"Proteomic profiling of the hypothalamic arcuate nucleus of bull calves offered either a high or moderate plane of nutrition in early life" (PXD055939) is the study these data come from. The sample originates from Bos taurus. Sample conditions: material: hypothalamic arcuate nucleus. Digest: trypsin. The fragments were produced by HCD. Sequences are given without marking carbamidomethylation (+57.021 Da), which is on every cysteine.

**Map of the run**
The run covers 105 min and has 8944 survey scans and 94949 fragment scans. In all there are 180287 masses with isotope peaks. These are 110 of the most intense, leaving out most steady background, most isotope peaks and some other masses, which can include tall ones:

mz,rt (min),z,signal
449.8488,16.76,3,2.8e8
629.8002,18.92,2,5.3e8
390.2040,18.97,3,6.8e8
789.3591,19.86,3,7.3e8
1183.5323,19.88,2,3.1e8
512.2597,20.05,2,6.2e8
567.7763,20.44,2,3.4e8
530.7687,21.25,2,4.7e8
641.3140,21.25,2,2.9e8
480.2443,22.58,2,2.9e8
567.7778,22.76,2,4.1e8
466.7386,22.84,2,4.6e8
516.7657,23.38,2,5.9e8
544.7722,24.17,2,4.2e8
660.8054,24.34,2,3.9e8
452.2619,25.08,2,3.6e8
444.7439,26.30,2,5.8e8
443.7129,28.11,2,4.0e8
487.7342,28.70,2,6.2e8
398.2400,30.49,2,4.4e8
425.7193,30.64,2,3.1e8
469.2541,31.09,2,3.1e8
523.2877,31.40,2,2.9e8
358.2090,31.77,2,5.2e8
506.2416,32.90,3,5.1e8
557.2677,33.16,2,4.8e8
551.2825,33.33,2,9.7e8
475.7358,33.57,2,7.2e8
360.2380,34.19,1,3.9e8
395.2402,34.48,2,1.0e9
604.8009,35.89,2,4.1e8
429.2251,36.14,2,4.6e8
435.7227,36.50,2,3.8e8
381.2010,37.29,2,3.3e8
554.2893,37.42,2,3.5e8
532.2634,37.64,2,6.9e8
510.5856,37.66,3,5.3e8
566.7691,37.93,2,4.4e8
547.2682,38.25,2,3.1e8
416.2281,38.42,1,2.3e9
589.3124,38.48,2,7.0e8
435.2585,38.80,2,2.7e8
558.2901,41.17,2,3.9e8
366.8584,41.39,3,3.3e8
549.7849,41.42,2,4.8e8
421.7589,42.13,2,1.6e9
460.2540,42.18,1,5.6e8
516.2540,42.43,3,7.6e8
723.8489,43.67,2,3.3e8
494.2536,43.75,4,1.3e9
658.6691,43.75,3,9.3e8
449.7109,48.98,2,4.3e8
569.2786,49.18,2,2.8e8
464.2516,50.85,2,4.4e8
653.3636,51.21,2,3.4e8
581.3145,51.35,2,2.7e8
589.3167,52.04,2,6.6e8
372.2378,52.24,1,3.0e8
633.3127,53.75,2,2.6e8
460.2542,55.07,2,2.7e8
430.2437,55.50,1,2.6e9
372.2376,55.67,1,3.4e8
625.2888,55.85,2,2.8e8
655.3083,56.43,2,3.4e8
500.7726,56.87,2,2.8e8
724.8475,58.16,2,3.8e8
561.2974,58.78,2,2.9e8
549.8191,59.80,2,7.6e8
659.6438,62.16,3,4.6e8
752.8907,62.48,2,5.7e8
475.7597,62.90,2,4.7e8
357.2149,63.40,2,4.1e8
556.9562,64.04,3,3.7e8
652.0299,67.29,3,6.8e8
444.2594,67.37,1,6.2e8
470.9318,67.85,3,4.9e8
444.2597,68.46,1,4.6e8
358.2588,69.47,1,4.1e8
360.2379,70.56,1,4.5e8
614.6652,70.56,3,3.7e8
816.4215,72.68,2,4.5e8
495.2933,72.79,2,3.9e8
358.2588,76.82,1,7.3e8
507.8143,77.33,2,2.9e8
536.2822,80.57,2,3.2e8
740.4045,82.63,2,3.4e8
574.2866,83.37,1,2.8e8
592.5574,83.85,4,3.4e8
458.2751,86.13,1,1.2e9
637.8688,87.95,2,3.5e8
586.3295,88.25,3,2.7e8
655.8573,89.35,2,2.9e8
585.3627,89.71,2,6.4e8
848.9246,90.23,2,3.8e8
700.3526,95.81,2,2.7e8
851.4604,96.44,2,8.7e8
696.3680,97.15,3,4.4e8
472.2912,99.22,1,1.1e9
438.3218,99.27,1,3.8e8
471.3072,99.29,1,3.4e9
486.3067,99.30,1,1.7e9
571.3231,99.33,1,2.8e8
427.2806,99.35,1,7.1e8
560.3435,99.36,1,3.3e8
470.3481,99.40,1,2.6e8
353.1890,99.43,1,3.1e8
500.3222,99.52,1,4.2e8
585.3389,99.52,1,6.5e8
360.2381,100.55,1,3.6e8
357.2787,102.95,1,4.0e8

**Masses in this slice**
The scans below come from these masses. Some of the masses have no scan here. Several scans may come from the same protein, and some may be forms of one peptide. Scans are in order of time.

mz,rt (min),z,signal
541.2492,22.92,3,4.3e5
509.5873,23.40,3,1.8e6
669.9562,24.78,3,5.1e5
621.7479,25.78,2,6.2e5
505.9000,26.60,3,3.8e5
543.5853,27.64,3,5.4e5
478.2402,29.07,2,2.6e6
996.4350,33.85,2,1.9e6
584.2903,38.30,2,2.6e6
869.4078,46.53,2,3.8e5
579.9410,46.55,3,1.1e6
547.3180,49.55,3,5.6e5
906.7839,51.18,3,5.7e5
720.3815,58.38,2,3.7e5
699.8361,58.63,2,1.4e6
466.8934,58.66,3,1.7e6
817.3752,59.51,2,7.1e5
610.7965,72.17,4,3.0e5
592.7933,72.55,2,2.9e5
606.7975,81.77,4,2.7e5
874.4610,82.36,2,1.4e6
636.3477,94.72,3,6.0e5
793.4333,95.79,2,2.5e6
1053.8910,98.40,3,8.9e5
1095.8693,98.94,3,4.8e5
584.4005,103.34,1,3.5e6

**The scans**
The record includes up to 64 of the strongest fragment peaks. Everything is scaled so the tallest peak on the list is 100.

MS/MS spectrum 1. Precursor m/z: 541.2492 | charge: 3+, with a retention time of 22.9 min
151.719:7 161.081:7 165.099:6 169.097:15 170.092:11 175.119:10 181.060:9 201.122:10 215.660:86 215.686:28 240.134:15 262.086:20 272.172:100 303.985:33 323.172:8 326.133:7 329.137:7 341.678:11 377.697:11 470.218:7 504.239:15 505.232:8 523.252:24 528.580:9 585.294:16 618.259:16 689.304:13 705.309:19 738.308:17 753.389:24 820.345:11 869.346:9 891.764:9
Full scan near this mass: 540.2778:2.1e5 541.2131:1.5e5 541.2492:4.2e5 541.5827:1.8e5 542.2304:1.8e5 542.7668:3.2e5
Peak identities: 753.39 (b7), 738.31 (y7), 585.29 (b5), 504.24 (y5), 341.68 (b6²⁺), 869.35 (y8)
Peptide call: LGREEPAMSM[+15.9949]DANGK
Assignment confidence: very likely

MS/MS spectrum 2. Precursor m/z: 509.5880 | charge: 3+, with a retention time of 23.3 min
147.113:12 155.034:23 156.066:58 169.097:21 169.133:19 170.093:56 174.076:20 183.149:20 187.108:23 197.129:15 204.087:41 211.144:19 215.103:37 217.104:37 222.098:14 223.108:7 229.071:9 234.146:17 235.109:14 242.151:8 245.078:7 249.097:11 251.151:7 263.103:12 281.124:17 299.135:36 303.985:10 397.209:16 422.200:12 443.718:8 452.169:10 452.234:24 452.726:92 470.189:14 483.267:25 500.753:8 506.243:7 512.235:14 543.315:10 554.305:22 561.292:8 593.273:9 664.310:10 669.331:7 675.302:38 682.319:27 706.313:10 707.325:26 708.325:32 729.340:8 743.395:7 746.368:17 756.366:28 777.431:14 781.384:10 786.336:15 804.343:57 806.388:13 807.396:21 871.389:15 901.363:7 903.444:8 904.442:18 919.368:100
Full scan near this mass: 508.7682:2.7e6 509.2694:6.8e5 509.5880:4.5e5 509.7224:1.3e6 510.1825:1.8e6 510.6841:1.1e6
Peak identities: 682.32 (b7), 746.37 (y7), 147.11 (y1), 664.31 (b7-H2O), 781.38 (b8), 593.27 (b6-H2O), 729.34 (y7-NH3), 561.29 (y5), 251.15 (b2)
Peptide call: LHEGSSAVANGVEEK
Assignment confidence: likely
Apparently also in the isolation window: FDSDAPNPR [z=2] - 263.10 (b2), 483.27 (y4), 554.31 (y5), 669.33 (y6), 756.37 (y7), 871.39 (y8)

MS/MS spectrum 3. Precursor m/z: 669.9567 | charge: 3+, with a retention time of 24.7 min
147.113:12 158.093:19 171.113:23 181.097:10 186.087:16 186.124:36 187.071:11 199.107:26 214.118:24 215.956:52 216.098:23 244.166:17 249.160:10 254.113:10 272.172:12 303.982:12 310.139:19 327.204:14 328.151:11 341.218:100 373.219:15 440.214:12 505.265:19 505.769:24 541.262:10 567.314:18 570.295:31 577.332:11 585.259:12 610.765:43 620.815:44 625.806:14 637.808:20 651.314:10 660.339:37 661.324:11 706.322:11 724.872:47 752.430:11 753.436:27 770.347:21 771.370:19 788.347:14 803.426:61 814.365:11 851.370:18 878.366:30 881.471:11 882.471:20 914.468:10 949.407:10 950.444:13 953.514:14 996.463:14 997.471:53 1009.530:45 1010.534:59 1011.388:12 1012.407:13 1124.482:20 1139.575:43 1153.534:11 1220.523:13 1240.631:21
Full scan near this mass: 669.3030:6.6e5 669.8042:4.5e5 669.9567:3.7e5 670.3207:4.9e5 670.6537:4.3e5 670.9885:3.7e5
Peak identities: 610.77 (y12²⁺), 878.37 (y8), 216.10 (b2), 158.09 (y1-NH3), 373.22 (y3), 788.35 (b8), 1220.52 (y12), 272.17 (y2), 814.37 (y8-CH4SO), 706.32 (y6), 949.41 (y9)
Peptide call: SQEATEAAPSSAGDM[+15.9949]ADTPR
Assignment confidence: very likely

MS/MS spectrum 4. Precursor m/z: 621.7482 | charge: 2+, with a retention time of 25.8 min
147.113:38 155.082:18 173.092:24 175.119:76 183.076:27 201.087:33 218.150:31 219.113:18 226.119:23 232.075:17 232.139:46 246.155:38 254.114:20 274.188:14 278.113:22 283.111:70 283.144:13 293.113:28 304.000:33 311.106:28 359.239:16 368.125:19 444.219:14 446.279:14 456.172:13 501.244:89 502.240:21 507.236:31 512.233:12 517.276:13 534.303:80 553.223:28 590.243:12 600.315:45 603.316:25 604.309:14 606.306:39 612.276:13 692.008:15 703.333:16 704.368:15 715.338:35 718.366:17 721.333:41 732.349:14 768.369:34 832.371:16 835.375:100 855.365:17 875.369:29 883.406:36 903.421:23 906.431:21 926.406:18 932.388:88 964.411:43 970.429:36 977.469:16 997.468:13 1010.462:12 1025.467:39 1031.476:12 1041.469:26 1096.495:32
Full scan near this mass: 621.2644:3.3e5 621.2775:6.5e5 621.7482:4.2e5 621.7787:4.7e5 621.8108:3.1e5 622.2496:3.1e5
Peak identities: 501.24 (y5), 932.39 (y9), 175.12 (y1), 283.11 (a2), 232.14 (y2), 600.32 (y6), 715.34 (y7), 875.37 (y8), 311.11 (b2), 368.13 (b3), 444.22 (y4)
Peptide call: M[+15.9949]YGCDVGPDGR
Assignment confidence: near certain
Apparently also in the isolation window: GGYENDCSIAR [z=2] - 246.16 (y2), 278.11 (b3), 359.24 (y3), 606.31 (y5), 721.33 (y6), 835.38 (y7), 964.41 (y8)

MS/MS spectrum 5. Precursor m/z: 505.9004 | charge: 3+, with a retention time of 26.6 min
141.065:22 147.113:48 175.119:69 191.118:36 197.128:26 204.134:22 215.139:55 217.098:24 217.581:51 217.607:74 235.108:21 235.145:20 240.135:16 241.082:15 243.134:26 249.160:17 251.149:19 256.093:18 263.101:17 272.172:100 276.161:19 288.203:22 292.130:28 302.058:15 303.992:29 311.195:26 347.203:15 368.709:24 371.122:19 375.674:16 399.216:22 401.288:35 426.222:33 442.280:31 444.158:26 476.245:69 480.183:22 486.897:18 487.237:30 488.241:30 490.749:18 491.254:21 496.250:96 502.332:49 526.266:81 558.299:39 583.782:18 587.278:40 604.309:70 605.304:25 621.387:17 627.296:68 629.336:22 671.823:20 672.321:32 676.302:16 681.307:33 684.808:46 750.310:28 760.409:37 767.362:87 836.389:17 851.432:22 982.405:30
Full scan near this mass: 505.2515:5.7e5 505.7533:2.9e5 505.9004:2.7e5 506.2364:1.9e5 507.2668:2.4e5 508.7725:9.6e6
Peak identities: 272.17 (y2), 526.27 (y9²⁺), 175.12 (y1), 627.30 (y11²⁺), 684.81 (y12²⁺), 491.25 (y8²⁺ iso1), 235.11 (a2), 583.78 (y10²⁺), 490.75 (y8²⁺), 263.10 (b2), 676.30 (y12-NH3²⁺)
Peptide call: FDSDAPNPRDEPR
Assignment confidence: near certain

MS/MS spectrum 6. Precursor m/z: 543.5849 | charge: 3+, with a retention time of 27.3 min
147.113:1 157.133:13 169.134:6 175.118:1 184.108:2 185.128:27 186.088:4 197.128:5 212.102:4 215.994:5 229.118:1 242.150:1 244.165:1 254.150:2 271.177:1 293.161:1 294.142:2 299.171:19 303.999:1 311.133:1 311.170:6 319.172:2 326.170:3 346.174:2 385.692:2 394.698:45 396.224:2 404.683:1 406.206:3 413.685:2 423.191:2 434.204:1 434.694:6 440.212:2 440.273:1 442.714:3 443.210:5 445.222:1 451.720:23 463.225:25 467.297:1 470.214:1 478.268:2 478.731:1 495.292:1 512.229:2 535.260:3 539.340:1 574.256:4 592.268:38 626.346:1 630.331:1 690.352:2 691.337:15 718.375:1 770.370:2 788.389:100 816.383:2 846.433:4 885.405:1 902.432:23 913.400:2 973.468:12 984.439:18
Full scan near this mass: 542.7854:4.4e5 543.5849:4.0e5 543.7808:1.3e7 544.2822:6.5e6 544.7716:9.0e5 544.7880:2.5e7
Peak identities: -
Peptide call: no peptide assigned

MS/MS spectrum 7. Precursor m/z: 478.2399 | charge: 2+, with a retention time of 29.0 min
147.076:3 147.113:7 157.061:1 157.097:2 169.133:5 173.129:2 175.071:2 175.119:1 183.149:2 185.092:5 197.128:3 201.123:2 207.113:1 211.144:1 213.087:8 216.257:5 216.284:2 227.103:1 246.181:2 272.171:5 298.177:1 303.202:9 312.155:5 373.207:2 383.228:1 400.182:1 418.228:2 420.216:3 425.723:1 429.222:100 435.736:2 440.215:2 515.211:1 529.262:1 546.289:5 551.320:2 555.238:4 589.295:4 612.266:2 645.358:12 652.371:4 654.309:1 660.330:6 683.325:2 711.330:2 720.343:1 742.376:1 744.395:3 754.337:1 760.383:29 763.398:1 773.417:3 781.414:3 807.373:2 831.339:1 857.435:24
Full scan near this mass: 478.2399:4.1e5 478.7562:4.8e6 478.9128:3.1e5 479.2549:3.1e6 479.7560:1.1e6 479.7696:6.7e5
Peak identities: 147.11 (y1), 652.37 (y6), 781.41 (y7), 147.08 (a2), 246.18 (y2), 551.32 (y5), 175.07 (b2), 763.40 (y7-H2O), 157.06 (b2-H2O), 425.72 (y8-H2O²⁺)
Peptide call: SSETSAFVK
Assignment confidence: very likely
Apparently also in the isolation window: VPDVQDGVK [z=2] - 197.13 (b2), 303.20 (y3), 312.16 (b3), 418.23 (y4), 546.29 (y5), 645.36 (y6), 654.31 (b6), 711.33 (b7), 760.38 (y7), 857.44 (y8)

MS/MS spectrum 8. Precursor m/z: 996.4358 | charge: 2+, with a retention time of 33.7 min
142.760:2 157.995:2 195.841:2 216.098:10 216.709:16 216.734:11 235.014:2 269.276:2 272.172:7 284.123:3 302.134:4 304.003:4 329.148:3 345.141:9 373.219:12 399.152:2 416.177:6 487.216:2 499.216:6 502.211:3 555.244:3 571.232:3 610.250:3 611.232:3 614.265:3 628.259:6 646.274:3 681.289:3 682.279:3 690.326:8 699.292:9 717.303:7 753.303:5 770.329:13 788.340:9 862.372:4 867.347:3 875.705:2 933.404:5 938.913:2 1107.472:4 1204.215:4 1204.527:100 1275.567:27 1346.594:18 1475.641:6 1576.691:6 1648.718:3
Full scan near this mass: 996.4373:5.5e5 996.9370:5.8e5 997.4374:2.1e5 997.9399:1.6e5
Relative to scan 3, this peptide measures about 15.99 Da lighter. Shared peaks include scan 3's b2, b8, y2 and y3. Shifted by that mass: that scan's y6 to 690.33, y8 to 862.37, y9 to 933.40, y12 to 1204.53.
Peak identities: 1204.53 (y12), 1275.57 (y13), 1346.59 (y14), 770.33 (b8-H2O), 373.22 (y3), 216.10 (b2), 345.14 (b3), 699.29 (b7-H2O), 788.34 (b8), 690.33 (y6), 272.17 (y2), 717.30 (b7), 1475.64 (y15), 416.18 (b4), 628.26 (b6-H2O), 499.22 (b5-H2O), 1576.69 (y16), 933.40 (y9), 862.37 (y8), 302.13 (internal EAT), 1107.47 (y11), 284.12 (internal EAT-H2O), 329.15 (internal QEA), 646.27 (b6), 502.21 (y10-NH3²⁺), 399.15 (b4-NH3)
Peptide call: SQEATEAAPSSAGDMADTPR
Assignment confidence: near certain

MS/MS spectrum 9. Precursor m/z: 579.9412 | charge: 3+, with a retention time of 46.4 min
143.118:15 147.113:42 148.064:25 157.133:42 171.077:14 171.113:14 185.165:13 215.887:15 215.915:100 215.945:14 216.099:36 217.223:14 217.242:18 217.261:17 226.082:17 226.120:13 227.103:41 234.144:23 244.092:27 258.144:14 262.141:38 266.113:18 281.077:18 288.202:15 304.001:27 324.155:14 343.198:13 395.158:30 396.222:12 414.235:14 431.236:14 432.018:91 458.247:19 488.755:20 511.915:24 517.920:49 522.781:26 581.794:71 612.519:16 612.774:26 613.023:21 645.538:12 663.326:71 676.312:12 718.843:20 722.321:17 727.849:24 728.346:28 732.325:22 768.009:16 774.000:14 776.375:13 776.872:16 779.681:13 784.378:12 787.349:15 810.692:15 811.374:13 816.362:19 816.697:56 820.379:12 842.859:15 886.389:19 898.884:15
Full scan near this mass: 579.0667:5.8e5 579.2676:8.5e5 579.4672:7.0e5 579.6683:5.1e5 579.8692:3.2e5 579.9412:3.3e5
Peak identities: 581.79 (y9²⁺), 663.33 (y10²⁺), 517.92 (y12³⁺), 147.11 (y1), 395.16 (b4-H2O), 728.35 (y11²⁺ iso1), 727.85 (y11²⁺), 234.14 (y2), 718.84 (y11-H2O²⁺), 488.76 (y8²⁺), 266.11 (b3-H2O), 776.87 (y12²⁺ iso1), 787.35 (b13-H2O²⁺), 343.20 (internal TQI), 776.38 (y12²⁺)
Peptide call: EGPEYWDRETQISK
Assignment confidence: near certain

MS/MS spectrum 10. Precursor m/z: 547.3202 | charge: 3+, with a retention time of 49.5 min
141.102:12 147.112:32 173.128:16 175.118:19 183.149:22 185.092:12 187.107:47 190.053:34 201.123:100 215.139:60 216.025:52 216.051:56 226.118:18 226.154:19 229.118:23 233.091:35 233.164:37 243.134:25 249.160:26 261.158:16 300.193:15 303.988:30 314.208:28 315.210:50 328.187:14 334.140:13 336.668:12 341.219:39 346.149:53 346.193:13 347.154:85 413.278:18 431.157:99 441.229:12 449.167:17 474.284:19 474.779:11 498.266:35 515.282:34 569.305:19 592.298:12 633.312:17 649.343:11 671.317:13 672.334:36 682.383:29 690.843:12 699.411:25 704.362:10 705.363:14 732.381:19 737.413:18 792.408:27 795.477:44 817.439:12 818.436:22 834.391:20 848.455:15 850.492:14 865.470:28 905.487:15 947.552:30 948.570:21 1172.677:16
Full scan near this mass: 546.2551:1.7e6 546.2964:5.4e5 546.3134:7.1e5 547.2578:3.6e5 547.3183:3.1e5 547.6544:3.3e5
Peak identities: 215.14 (a2), 341.22 (y3), 147.11 (y1), 947.55 (y9), 699.41 (y13²⁺), 243.13 (b2), 226.15 (y2-H2O), 474.28 (y9²⁺), 1172.68 (y11), 850.49 (y8)
Peptide call: LEPKPQPPVAEIPPK
Assignment confidence: very likely

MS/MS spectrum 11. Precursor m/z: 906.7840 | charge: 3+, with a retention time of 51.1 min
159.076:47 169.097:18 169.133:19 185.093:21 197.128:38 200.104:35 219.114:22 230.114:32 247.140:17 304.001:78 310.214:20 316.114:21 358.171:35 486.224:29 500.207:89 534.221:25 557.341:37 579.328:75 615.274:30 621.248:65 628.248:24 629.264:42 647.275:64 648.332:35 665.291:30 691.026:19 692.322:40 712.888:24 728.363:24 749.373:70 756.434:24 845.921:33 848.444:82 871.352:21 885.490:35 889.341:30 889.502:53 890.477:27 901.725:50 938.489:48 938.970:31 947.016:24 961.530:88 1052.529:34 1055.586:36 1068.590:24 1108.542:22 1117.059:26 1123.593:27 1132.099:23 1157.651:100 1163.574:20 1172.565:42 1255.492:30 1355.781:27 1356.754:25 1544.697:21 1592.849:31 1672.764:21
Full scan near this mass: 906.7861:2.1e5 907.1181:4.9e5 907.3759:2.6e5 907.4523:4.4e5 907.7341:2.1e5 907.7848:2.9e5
Peak identities: 1157.65 (y11), 961.53 (y9), 848.44 (y8), 579.33 (y11²⁺), 749.37 (y7), 889.50 (y18-H3PO4²⁺), 938.49 (y18²⁺), 159.08 (b2), 1172.57 (y22-NH3²⁺), 197.13 (internal PV), 200.10 (internal AQ), 358.17 (b4), 648.33 (y6), 1052.53 (y20²⁺), 845.92 (y16²⁺), 230.11 (b3), 1592.85 (y16-H3PO4), 615.27 (b6), 486.22 (b5), 1117.06 (y21²⁺), 728.36 (b7), 712.89 (y14-H3PO4²⁺), 947.02 (y19-H3PO4²⁺), 1132.10 (y22-H3PO4²⁺), 1108.54 (b11-NH3), 310.21 (internal PVI), 169.13 (internal PV-CO), 169.10 (internal PA)
Peptide call: SAAQQELDGKPAS[+79.9663]PTPVIVTSQTANK
Assignment confidence: very likely
Close rivals: SAAQQELDGKPASPT[+79.9663]PVIVTSQTANK - long shot
Localization is not certain.

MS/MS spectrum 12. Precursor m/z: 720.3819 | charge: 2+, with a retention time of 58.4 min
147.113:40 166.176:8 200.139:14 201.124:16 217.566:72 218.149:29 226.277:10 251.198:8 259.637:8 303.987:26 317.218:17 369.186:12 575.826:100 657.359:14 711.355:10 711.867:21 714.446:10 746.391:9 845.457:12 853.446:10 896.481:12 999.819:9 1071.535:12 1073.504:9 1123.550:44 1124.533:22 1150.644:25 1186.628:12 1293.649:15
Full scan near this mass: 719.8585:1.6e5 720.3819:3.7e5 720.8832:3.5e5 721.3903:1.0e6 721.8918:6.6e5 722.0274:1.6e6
Peak identities: 1123.55 (b9), 147.11 (y1), 218.15 (y2), 711.87 (precursor-NH3²⁺), 317.22 (y3), 201.12 (y2-NH3), 1293.65 (b11), 200.14 (y2-H2O), 845.46 (b7), 369.19 (b3), 746.39 (b6)
Peptide call: RPDITYVYDVAK
Assignment confidence: near certain

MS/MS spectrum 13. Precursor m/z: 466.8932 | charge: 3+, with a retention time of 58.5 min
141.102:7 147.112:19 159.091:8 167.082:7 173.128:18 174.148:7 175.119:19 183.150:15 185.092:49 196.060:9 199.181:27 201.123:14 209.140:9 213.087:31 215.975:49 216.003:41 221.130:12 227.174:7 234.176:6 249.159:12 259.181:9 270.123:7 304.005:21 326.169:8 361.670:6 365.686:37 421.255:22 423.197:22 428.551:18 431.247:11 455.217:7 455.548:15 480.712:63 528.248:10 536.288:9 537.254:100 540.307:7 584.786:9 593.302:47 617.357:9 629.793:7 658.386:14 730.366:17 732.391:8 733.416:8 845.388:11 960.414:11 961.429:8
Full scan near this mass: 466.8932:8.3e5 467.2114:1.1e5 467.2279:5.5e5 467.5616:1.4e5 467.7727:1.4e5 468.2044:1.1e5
Peak identities: 537.25 (y9²⁺), 480.71 (y8²⁺), 185.09 (a2), 593.30 (y5), 365.69 (y6²⁺), 213.09 (b2), 199.18 (internal LL-CO), 423.20 (y7²⁺), 421.26 (y3), 175.12 (y1), 428.55 (y11³⁺), 730.37 (y6), 960.41 (y8), 845.39 (y7), 528.25 (y9-H2O²⁺), 536.29 (y4), 584.79 (y10-H2O²⁺), 326.17 (b3), 227.17 (internal LL)
Peptide call: DPLLDDHGDFVR
Assignment confidence: near certain

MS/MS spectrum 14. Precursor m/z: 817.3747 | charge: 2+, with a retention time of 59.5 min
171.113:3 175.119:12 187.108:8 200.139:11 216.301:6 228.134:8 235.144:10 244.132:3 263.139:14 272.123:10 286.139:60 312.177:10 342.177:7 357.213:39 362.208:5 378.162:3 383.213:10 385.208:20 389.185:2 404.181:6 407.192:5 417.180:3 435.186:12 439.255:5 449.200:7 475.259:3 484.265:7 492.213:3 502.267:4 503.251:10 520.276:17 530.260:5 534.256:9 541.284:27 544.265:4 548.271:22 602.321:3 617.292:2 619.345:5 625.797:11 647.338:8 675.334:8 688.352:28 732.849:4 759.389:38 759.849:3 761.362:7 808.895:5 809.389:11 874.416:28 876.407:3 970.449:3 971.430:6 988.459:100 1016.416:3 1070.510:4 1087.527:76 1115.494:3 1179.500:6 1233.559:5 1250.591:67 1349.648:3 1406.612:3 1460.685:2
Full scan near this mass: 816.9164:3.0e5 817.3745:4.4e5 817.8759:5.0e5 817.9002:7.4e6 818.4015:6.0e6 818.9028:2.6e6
Peak identities: 357.21 (y3-H2O), 200.14 (a2), 228.13 (b2), 342.18 (b3), 1016.42 (y8), 1115.49 (y9-CH4SO), 1406.61 (y11)
Peptide call: NINIYTYDDM[+15.9949]EVK
Assignment confidence: very likely
Apparently also in the isolation window: LGDVYVNDAFGTAHR [z=2] - 171.11 (b2), 175.12 (y1), 286.14 (b3), 312.18 (y2), 383.21 (y3), 385.21 (b4), 484.27 (y4), 541.28 (y5), 548.27 (b5), 647.34 (b6), 688.35 (y6), 759.39 (y7), 874.42 (y8), 876.41 (b8), 988.46 (y9), 1087.53 (y10), 1250.59 (y11), 1460.69 (b14)

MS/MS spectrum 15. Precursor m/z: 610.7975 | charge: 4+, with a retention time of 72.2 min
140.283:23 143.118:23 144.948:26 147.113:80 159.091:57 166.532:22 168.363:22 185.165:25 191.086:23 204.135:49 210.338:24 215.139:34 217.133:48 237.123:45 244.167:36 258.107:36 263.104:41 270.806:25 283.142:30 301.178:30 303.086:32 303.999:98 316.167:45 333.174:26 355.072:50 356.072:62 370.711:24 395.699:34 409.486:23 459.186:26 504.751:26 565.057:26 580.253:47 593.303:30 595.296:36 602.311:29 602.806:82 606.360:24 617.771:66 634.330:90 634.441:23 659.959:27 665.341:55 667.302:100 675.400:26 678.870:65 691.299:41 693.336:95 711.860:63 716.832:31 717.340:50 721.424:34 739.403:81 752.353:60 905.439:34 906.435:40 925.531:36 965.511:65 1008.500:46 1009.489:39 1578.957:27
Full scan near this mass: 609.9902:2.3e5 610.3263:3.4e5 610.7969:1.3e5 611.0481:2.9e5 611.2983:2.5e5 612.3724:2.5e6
Peak identities: 667.30 (y12²⁺), 693.34 (b5), 147.11 (y1), 617.77 (y11²⁺), 752.35 (y14²⁺), 665.34 (a5), 717.34 (y13²⁺ iso1), 204.14 (y2), 580.25 (b4), 1008.50 (b8), 316.17 (internal PFA), 395.70 (b6²⁺), 716.83 (y13²⁺), 504.75 (b8²⁺)
Peptide call: FREM[+15.9949]IPFAVVGSDHEYQVN[+0.9840]GK
Assignment confidence: very likely

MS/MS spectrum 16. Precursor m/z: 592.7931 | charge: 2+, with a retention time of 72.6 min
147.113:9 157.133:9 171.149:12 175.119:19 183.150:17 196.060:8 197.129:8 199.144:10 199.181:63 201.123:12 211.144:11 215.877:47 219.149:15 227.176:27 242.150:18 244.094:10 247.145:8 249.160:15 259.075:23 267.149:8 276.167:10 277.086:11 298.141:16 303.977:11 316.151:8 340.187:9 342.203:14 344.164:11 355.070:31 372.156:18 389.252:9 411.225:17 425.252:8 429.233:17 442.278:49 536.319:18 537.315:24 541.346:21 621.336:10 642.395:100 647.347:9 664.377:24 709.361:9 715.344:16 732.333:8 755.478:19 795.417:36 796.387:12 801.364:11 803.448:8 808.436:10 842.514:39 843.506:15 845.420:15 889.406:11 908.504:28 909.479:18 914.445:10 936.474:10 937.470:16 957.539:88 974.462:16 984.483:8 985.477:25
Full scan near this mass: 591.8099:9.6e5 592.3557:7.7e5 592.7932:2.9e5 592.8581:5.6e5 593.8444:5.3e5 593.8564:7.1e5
Peak identities: 795.42 (y6), 908.50 (y7), 664.38 (y5), 259.08 (b2-H2O), 175.12 (y1), 536.32 (y4), 372.16 (b3-H2O), 845.42 (b7-CH4SO), 277.09 (b2), 276.17 (y2), 389.25 (y3), 647.35 (y5-NH3)
Peptide call: EM[+15.9949]IMQFITR
Assignment confidence: near certain

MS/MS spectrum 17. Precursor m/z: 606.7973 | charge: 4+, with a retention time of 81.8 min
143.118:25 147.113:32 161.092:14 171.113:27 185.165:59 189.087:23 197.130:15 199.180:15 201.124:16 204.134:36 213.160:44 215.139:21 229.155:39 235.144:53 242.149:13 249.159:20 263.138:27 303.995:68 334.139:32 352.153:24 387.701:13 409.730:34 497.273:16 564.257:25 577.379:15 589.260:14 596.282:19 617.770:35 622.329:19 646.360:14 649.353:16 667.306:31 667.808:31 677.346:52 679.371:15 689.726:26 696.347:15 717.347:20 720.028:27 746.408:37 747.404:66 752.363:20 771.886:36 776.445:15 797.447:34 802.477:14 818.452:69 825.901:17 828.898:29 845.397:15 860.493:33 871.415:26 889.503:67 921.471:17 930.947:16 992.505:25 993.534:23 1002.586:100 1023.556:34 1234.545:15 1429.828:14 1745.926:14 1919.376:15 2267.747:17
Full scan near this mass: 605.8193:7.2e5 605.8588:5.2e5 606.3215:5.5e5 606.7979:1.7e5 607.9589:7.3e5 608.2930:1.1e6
Compared with scan 15, the neutral mass is about 16.00 Da lighter. The peaks in common include that scan's y1, y2, y11²⁺, y12²⁺ and y14²⁺. Shifted by that mass, divided by the ion's charge: scan 15's b4 to 564.26, b5 to 677.35, b6²⁺ to 387.70, b8 to 992.51.
Peak identities: 677.35 (b5), 204.13 (y2), 617.77 (y11²⁺), 147.11 (y1), 667.81 (y12²⁺ iso1), 667.31 (y12²⁺), 564.26 (b4), 992.51 (b8), 752.36 (y14²⁺), 825.90 (y15²⁺), 921.47 (b7), 649.35 (a5), 930.95 (y17²⁺), 1234.55 (y11), 589.26 (y10²⁺), 387.70 (b6²⁺)
Peptide call: FREMIPFAVVGSDHEYQVN[+0.9840]GK
Assignment confidence: very likely

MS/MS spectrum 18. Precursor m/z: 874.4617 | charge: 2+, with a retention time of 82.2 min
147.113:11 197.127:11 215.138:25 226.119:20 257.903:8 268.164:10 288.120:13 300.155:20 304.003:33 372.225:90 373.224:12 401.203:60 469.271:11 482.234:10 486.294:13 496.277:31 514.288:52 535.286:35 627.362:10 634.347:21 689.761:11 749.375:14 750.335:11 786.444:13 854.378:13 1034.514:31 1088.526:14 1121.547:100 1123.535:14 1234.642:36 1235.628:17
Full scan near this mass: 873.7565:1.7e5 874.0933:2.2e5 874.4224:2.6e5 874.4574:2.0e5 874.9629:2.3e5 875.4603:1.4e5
Peak identities: 1121.55 (y10), 372.23 (y3), 401.20 (b4), 514.29 (b5), 1234.64 (y11), 535.29 (y4), 496.28 (b5-H2O), 1034.51 (y9), 215.14 (b2), 634.35 (y5), 226.12 (internal PQ), 300.16 (internal ADL), 749.38 (y6), 288.12 (internal TAD), 486.29 (a5), 147.11 (y1), 197.13 (b2-H2O), 268.16 (b3-H2O)
Peptide call: ITADLLSN[+0.9840]GIDVYPQK
Assignment confidence: very likely

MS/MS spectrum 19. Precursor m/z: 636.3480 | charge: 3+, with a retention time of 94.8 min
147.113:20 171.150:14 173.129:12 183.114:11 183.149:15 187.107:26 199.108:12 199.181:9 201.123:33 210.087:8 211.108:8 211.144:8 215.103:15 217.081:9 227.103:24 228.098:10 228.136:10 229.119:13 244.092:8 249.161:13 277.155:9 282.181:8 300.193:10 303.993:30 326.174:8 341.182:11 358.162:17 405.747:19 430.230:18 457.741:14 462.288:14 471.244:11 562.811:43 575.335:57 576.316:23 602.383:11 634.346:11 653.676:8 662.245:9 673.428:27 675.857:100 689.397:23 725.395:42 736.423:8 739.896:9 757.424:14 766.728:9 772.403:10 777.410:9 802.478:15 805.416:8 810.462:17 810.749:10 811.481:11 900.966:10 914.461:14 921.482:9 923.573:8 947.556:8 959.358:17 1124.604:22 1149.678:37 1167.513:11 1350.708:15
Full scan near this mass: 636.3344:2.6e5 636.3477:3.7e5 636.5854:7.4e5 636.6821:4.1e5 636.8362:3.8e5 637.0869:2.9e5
Peak identities: 675.86 (y12²⁺), 562.81 (y10²⁺), 725.40 (y13²⁺), 1124.60 (y10), 147.11 (y1), 430.23 (y4), 1350.71 (y12), 457.74 (y8²⁺), 341.18 (b4-H2O), 300.19 (internal SIV), 228.10 (b3-H2O), 777.41 (y7), 326.17 (internal VPE), 282.18 (internal SIV-H2O)
Peptide call: GTSIVVPEPLHFSLPGEK
Assignment confidence: very likely
Apparently also in the isolation window: DLELLIQTATR [z=2] - 229.12 (b2), 358.16 (b3), 471.24 (b4), 689.40 (y6), 802.48 (y7)

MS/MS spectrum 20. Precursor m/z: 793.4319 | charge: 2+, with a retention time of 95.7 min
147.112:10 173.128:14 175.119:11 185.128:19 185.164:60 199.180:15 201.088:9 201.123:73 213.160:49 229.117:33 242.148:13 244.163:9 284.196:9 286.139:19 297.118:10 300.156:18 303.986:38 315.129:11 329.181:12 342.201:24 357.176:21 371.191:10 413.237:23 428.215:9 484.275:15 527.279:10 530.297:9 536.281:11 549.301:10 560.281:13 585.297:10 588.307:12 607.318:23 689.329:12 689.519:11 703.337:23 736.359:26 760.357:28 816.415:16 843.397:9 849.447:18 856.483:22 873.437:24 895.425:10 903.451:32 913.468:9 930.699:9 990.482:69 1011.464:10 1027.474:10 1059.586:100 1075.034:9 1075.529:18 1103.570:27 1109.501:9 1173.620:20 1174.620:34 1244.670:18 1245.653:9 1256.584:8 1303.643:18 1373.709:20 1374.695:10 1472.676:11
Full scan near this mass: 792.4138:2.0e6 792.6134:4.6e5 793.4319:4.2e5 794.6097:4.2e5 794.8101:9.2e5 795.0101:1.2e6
Peak identities: 1059.59 (y10), 201.12 (y2-NH3), 185.16 (a2), 213.16 (b2), 736.36 (y7), 342.20 (b3), 413.24 (b4), 607.32 (y6), 1373.71 (y13), 1173.62 (y11), 300.16 (internal VEA), 1244.67 (y12), 849.45 (y8), 315.13 (internal EAN), 536.28 (y5), 527.28 (b5), 297.12 (internal EAN-H2O), 147.11 (y1), 530.30 (y10²⁺)
Peptide call: IVEANPLLEAFGNAK
Assignment confidence: near certain
Apparently also in the isolation window: LAVEALSSLDGDLAGR [z=2] - 175.12 (y1), 185.13 (b2), 284.20 (b3), 484.28 (b5), 588.31 (y6), 703.34 (y7), 816.42 (y8), 903.45 (y9), 990.48 (y10), 1103.57 (y11), 1303.64 (y13)

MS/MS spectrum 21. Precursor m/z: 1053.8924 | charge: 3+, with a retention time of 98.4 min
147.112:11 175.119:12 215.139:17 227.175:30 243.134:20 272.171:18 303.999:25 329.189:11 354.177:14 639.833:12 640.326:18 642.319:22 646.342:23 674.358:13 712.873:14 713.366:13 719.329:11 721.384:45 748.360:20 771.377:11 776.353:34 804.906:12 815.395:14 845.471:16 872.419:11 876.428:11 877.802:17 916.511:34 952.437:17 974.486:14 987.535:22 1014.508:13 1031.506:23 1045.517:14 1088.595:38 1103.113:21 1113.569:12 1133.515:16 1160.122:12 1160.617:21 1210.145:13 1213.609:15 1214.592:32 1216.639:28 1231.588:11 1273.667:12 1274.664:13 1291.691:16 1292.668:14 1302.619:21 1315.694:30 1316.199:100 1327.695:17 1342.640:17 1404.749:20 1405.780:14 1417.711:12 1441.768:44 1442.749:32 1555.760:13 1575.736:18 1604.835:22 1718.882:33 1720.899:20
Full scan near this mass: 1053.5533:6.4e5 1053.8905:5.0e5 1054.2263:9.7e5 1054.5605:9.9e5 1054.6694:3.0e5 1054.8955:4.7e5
Peak identities: 721.38 (y14²⁺), 1441.77 (y14), 1088.60 (y11), 916.51 (y9), 1718.88 (b15), 227.18 (b2), 1216.64 (y12), 646.34 (b11²⁺), 987.54 (y10), 1604.84 (b14), 1404.75 (b12), 1327.70 (y13-NH3), 845.47 (y8), 1291.69 (b11), 712.87 (y14-NH3²⁺), 354.18 (internal PQQ), 1274.66 (b11-NH3), 1113.57 (b20-H2O²⁺), 1273.67 (b11-H2O), 147.11 (y1)
Peptide call: LLIPDRDPLEEIAENPQQTAANSAAELLK
Assignment confidence: very likely

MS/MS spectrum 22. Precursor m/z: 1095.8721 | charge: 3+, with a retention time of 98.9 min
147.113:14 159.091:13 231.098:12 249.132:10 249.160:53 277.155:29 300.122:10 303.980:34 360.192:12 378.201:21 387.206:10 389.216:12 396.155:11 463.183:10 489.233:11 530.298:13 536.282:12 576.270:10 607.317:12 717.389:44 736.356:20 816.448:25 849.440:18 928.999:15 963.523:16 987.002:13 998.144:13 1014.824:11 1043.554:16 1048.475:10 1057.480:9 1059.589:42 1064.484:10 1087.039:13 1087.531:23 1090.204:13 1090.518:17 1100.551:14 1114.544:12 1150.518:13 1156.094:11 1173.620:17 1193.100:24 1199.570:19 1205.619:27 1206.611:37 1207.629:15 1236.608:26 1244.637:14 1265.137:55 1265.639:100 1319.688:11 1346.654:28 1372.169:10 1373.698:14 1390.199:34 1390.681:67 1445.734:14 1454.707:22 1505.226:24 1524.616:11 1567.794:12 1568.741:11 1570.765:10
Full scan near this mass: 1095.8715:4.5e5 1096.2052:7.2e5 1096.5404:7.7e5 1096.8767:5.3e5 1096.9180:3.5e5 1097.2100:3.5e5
Relative to scan 20, the neutral mass is about 1699.75 Da heavier. Recurring here: that scan's y5, y6, y7, y8, y10, y10²⁺, y11 and y13.
Peak identities: 1265.64 (y24²⁺ iso1), 1265.14 (y24²⁺), 249.16 (a2), 1059.59 (y10), 1390.20 (y26²⁺), 277.16 (b2), 1346.65 (y25²⁺), 1236.61 (y23²⁺), 1193.10 (y22²⁺), 1505.23 (y28²⁺), 1454.71 (y27²⁺), 378.20 (b3), 736.36 (y7), 849.44 (y8), 1173.62 (y11), 929.00 (y17²⁺), 1373.70 (y13), 1100.55 (y20²⁺), 147.11 (y1), 1090.20 (precursor-NH3³⁺), 530.30 (y10²⁺), 607.32 (y6), 360.19 (b3-H2O), 389.22 (y4), 536.28 (y5), 231.10 (internal TE), 489.23 (b4-H2O), 1156.09 (y21-NH3²⁺), 1048.48 (b19-NH3²⁺), 576.27 (b5-H2O)
Peptide call: YLTESYGSGQDIDDRIVEANPLLEAFGNAK
Assignment confidence: near certain

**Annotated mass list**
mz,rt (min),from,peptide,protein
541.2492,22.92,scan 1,LGREEPAMSM[+15.9949]DANGK,COPB2
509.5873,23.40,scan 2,LHEGSSAVANGVEEK (uncertain),"SEPTIN9, if the peptide is right"
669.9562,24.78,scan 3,SQEATEAAPSSAGDM[+15.9949]ADTPR,SEPTIN9
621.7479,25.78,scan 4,M[+15.9949]YGCDVGPDGR,"BOLA class I histocompatibility antigen, alpha chain BL3-7 (P13753)"
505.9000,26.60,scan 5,FDSDAPNPRDEPR,"a variant or close relative of BOLA class I histocompatibility antigen, alpha chain BL3-7 (P13753)"
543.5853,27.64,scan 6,no label,-
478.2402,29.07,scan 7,SSETSAFVK,SCPEP1
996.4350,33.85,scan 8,SQEATEAAPSSAGDMADTPR,SEPTIN9
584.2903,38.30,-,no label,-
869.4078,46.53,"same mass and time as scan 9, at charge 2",EGPEYWDRETQISK,"a variant or close relative of BOLA class I histocompatibility antigen, alpha chain BL3-7 (P13753)"
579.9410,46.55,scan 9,EGPEYWDRETQISK,"a variant or close relative of BOLA class I histocompatibility antigen, alpha chain BL3-7 (P13753)"
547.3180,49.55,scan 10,LEPKPQPPVAEIPPK,SEPTIN9
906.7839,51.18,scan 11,SAAQQELDGKPAS[+79.9663]PTPVIVTSQTANK (site uncertain),COPB2
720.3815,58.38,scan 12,RPDITYVYDVAK,NEK7
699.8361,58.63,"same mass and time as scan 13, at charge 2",DPLLDDHGDFVR,MYO6
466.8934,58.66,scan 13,DPLLDDHGDFVR,MYO6
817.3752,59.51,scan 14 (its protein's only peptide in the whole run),NINIYTYDDM[+15.9949]EVK,STMN2 (rests on one peptide)
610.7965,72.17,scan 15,FREM[+15.9949]IPFAVVGSDHEYQVN[+0.9840]GK,SEPTIN9
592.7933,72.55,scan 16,EM[+15.9949]IMQFITR,DNM3
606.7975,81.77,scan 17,FREMIPFAVVGSDHEYQVN[+0.9840]GK,SEPTIN9
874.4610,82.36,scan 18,ITADLLSN[+0.9840]GIDVYPQK,SEPTIN9
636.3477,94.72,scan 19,GTSIVVPEPLHFSLPGEK,UFSP2
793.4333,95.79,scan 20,IVEANPLLEAFGNAK,MYO6
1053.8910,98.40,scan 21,LLIPDRDPLEEIAENPQQTAANSAAELLK,TNS3
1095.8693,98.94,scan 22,YLTESYGSGQDIDDRIVEANPLLEAFGNAK,MYO6
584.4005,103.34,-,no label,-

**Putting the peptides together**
- Scans 1 and 11: 2 peptides of Coatomer subunit beta' (COPB2, P35605). These scans cover residues 299-313 and 847-872 of its 906 residues.
- Scans 3, 8, 10, 15, 17 and 18: 4 peptides of Septin 9 (SEPTIN9, A0A3Q1MB56). These scans cover residues 222-256, 460-475 and 490-510 of its 585 residues. Scan 2 may belong here too.
- Scans 4, 5 and 9: 3 peptides of BOLA class I histocompatibility antigen, alpha chain BL3-7 (P13753) or of its close relatives.
- Scans 13, 20 and 22: 3 peptides of Unconventional myosin-VI (MYO6, E1BPK6). These scans cover residues 167-196 and 308-319 of its 1295 residues.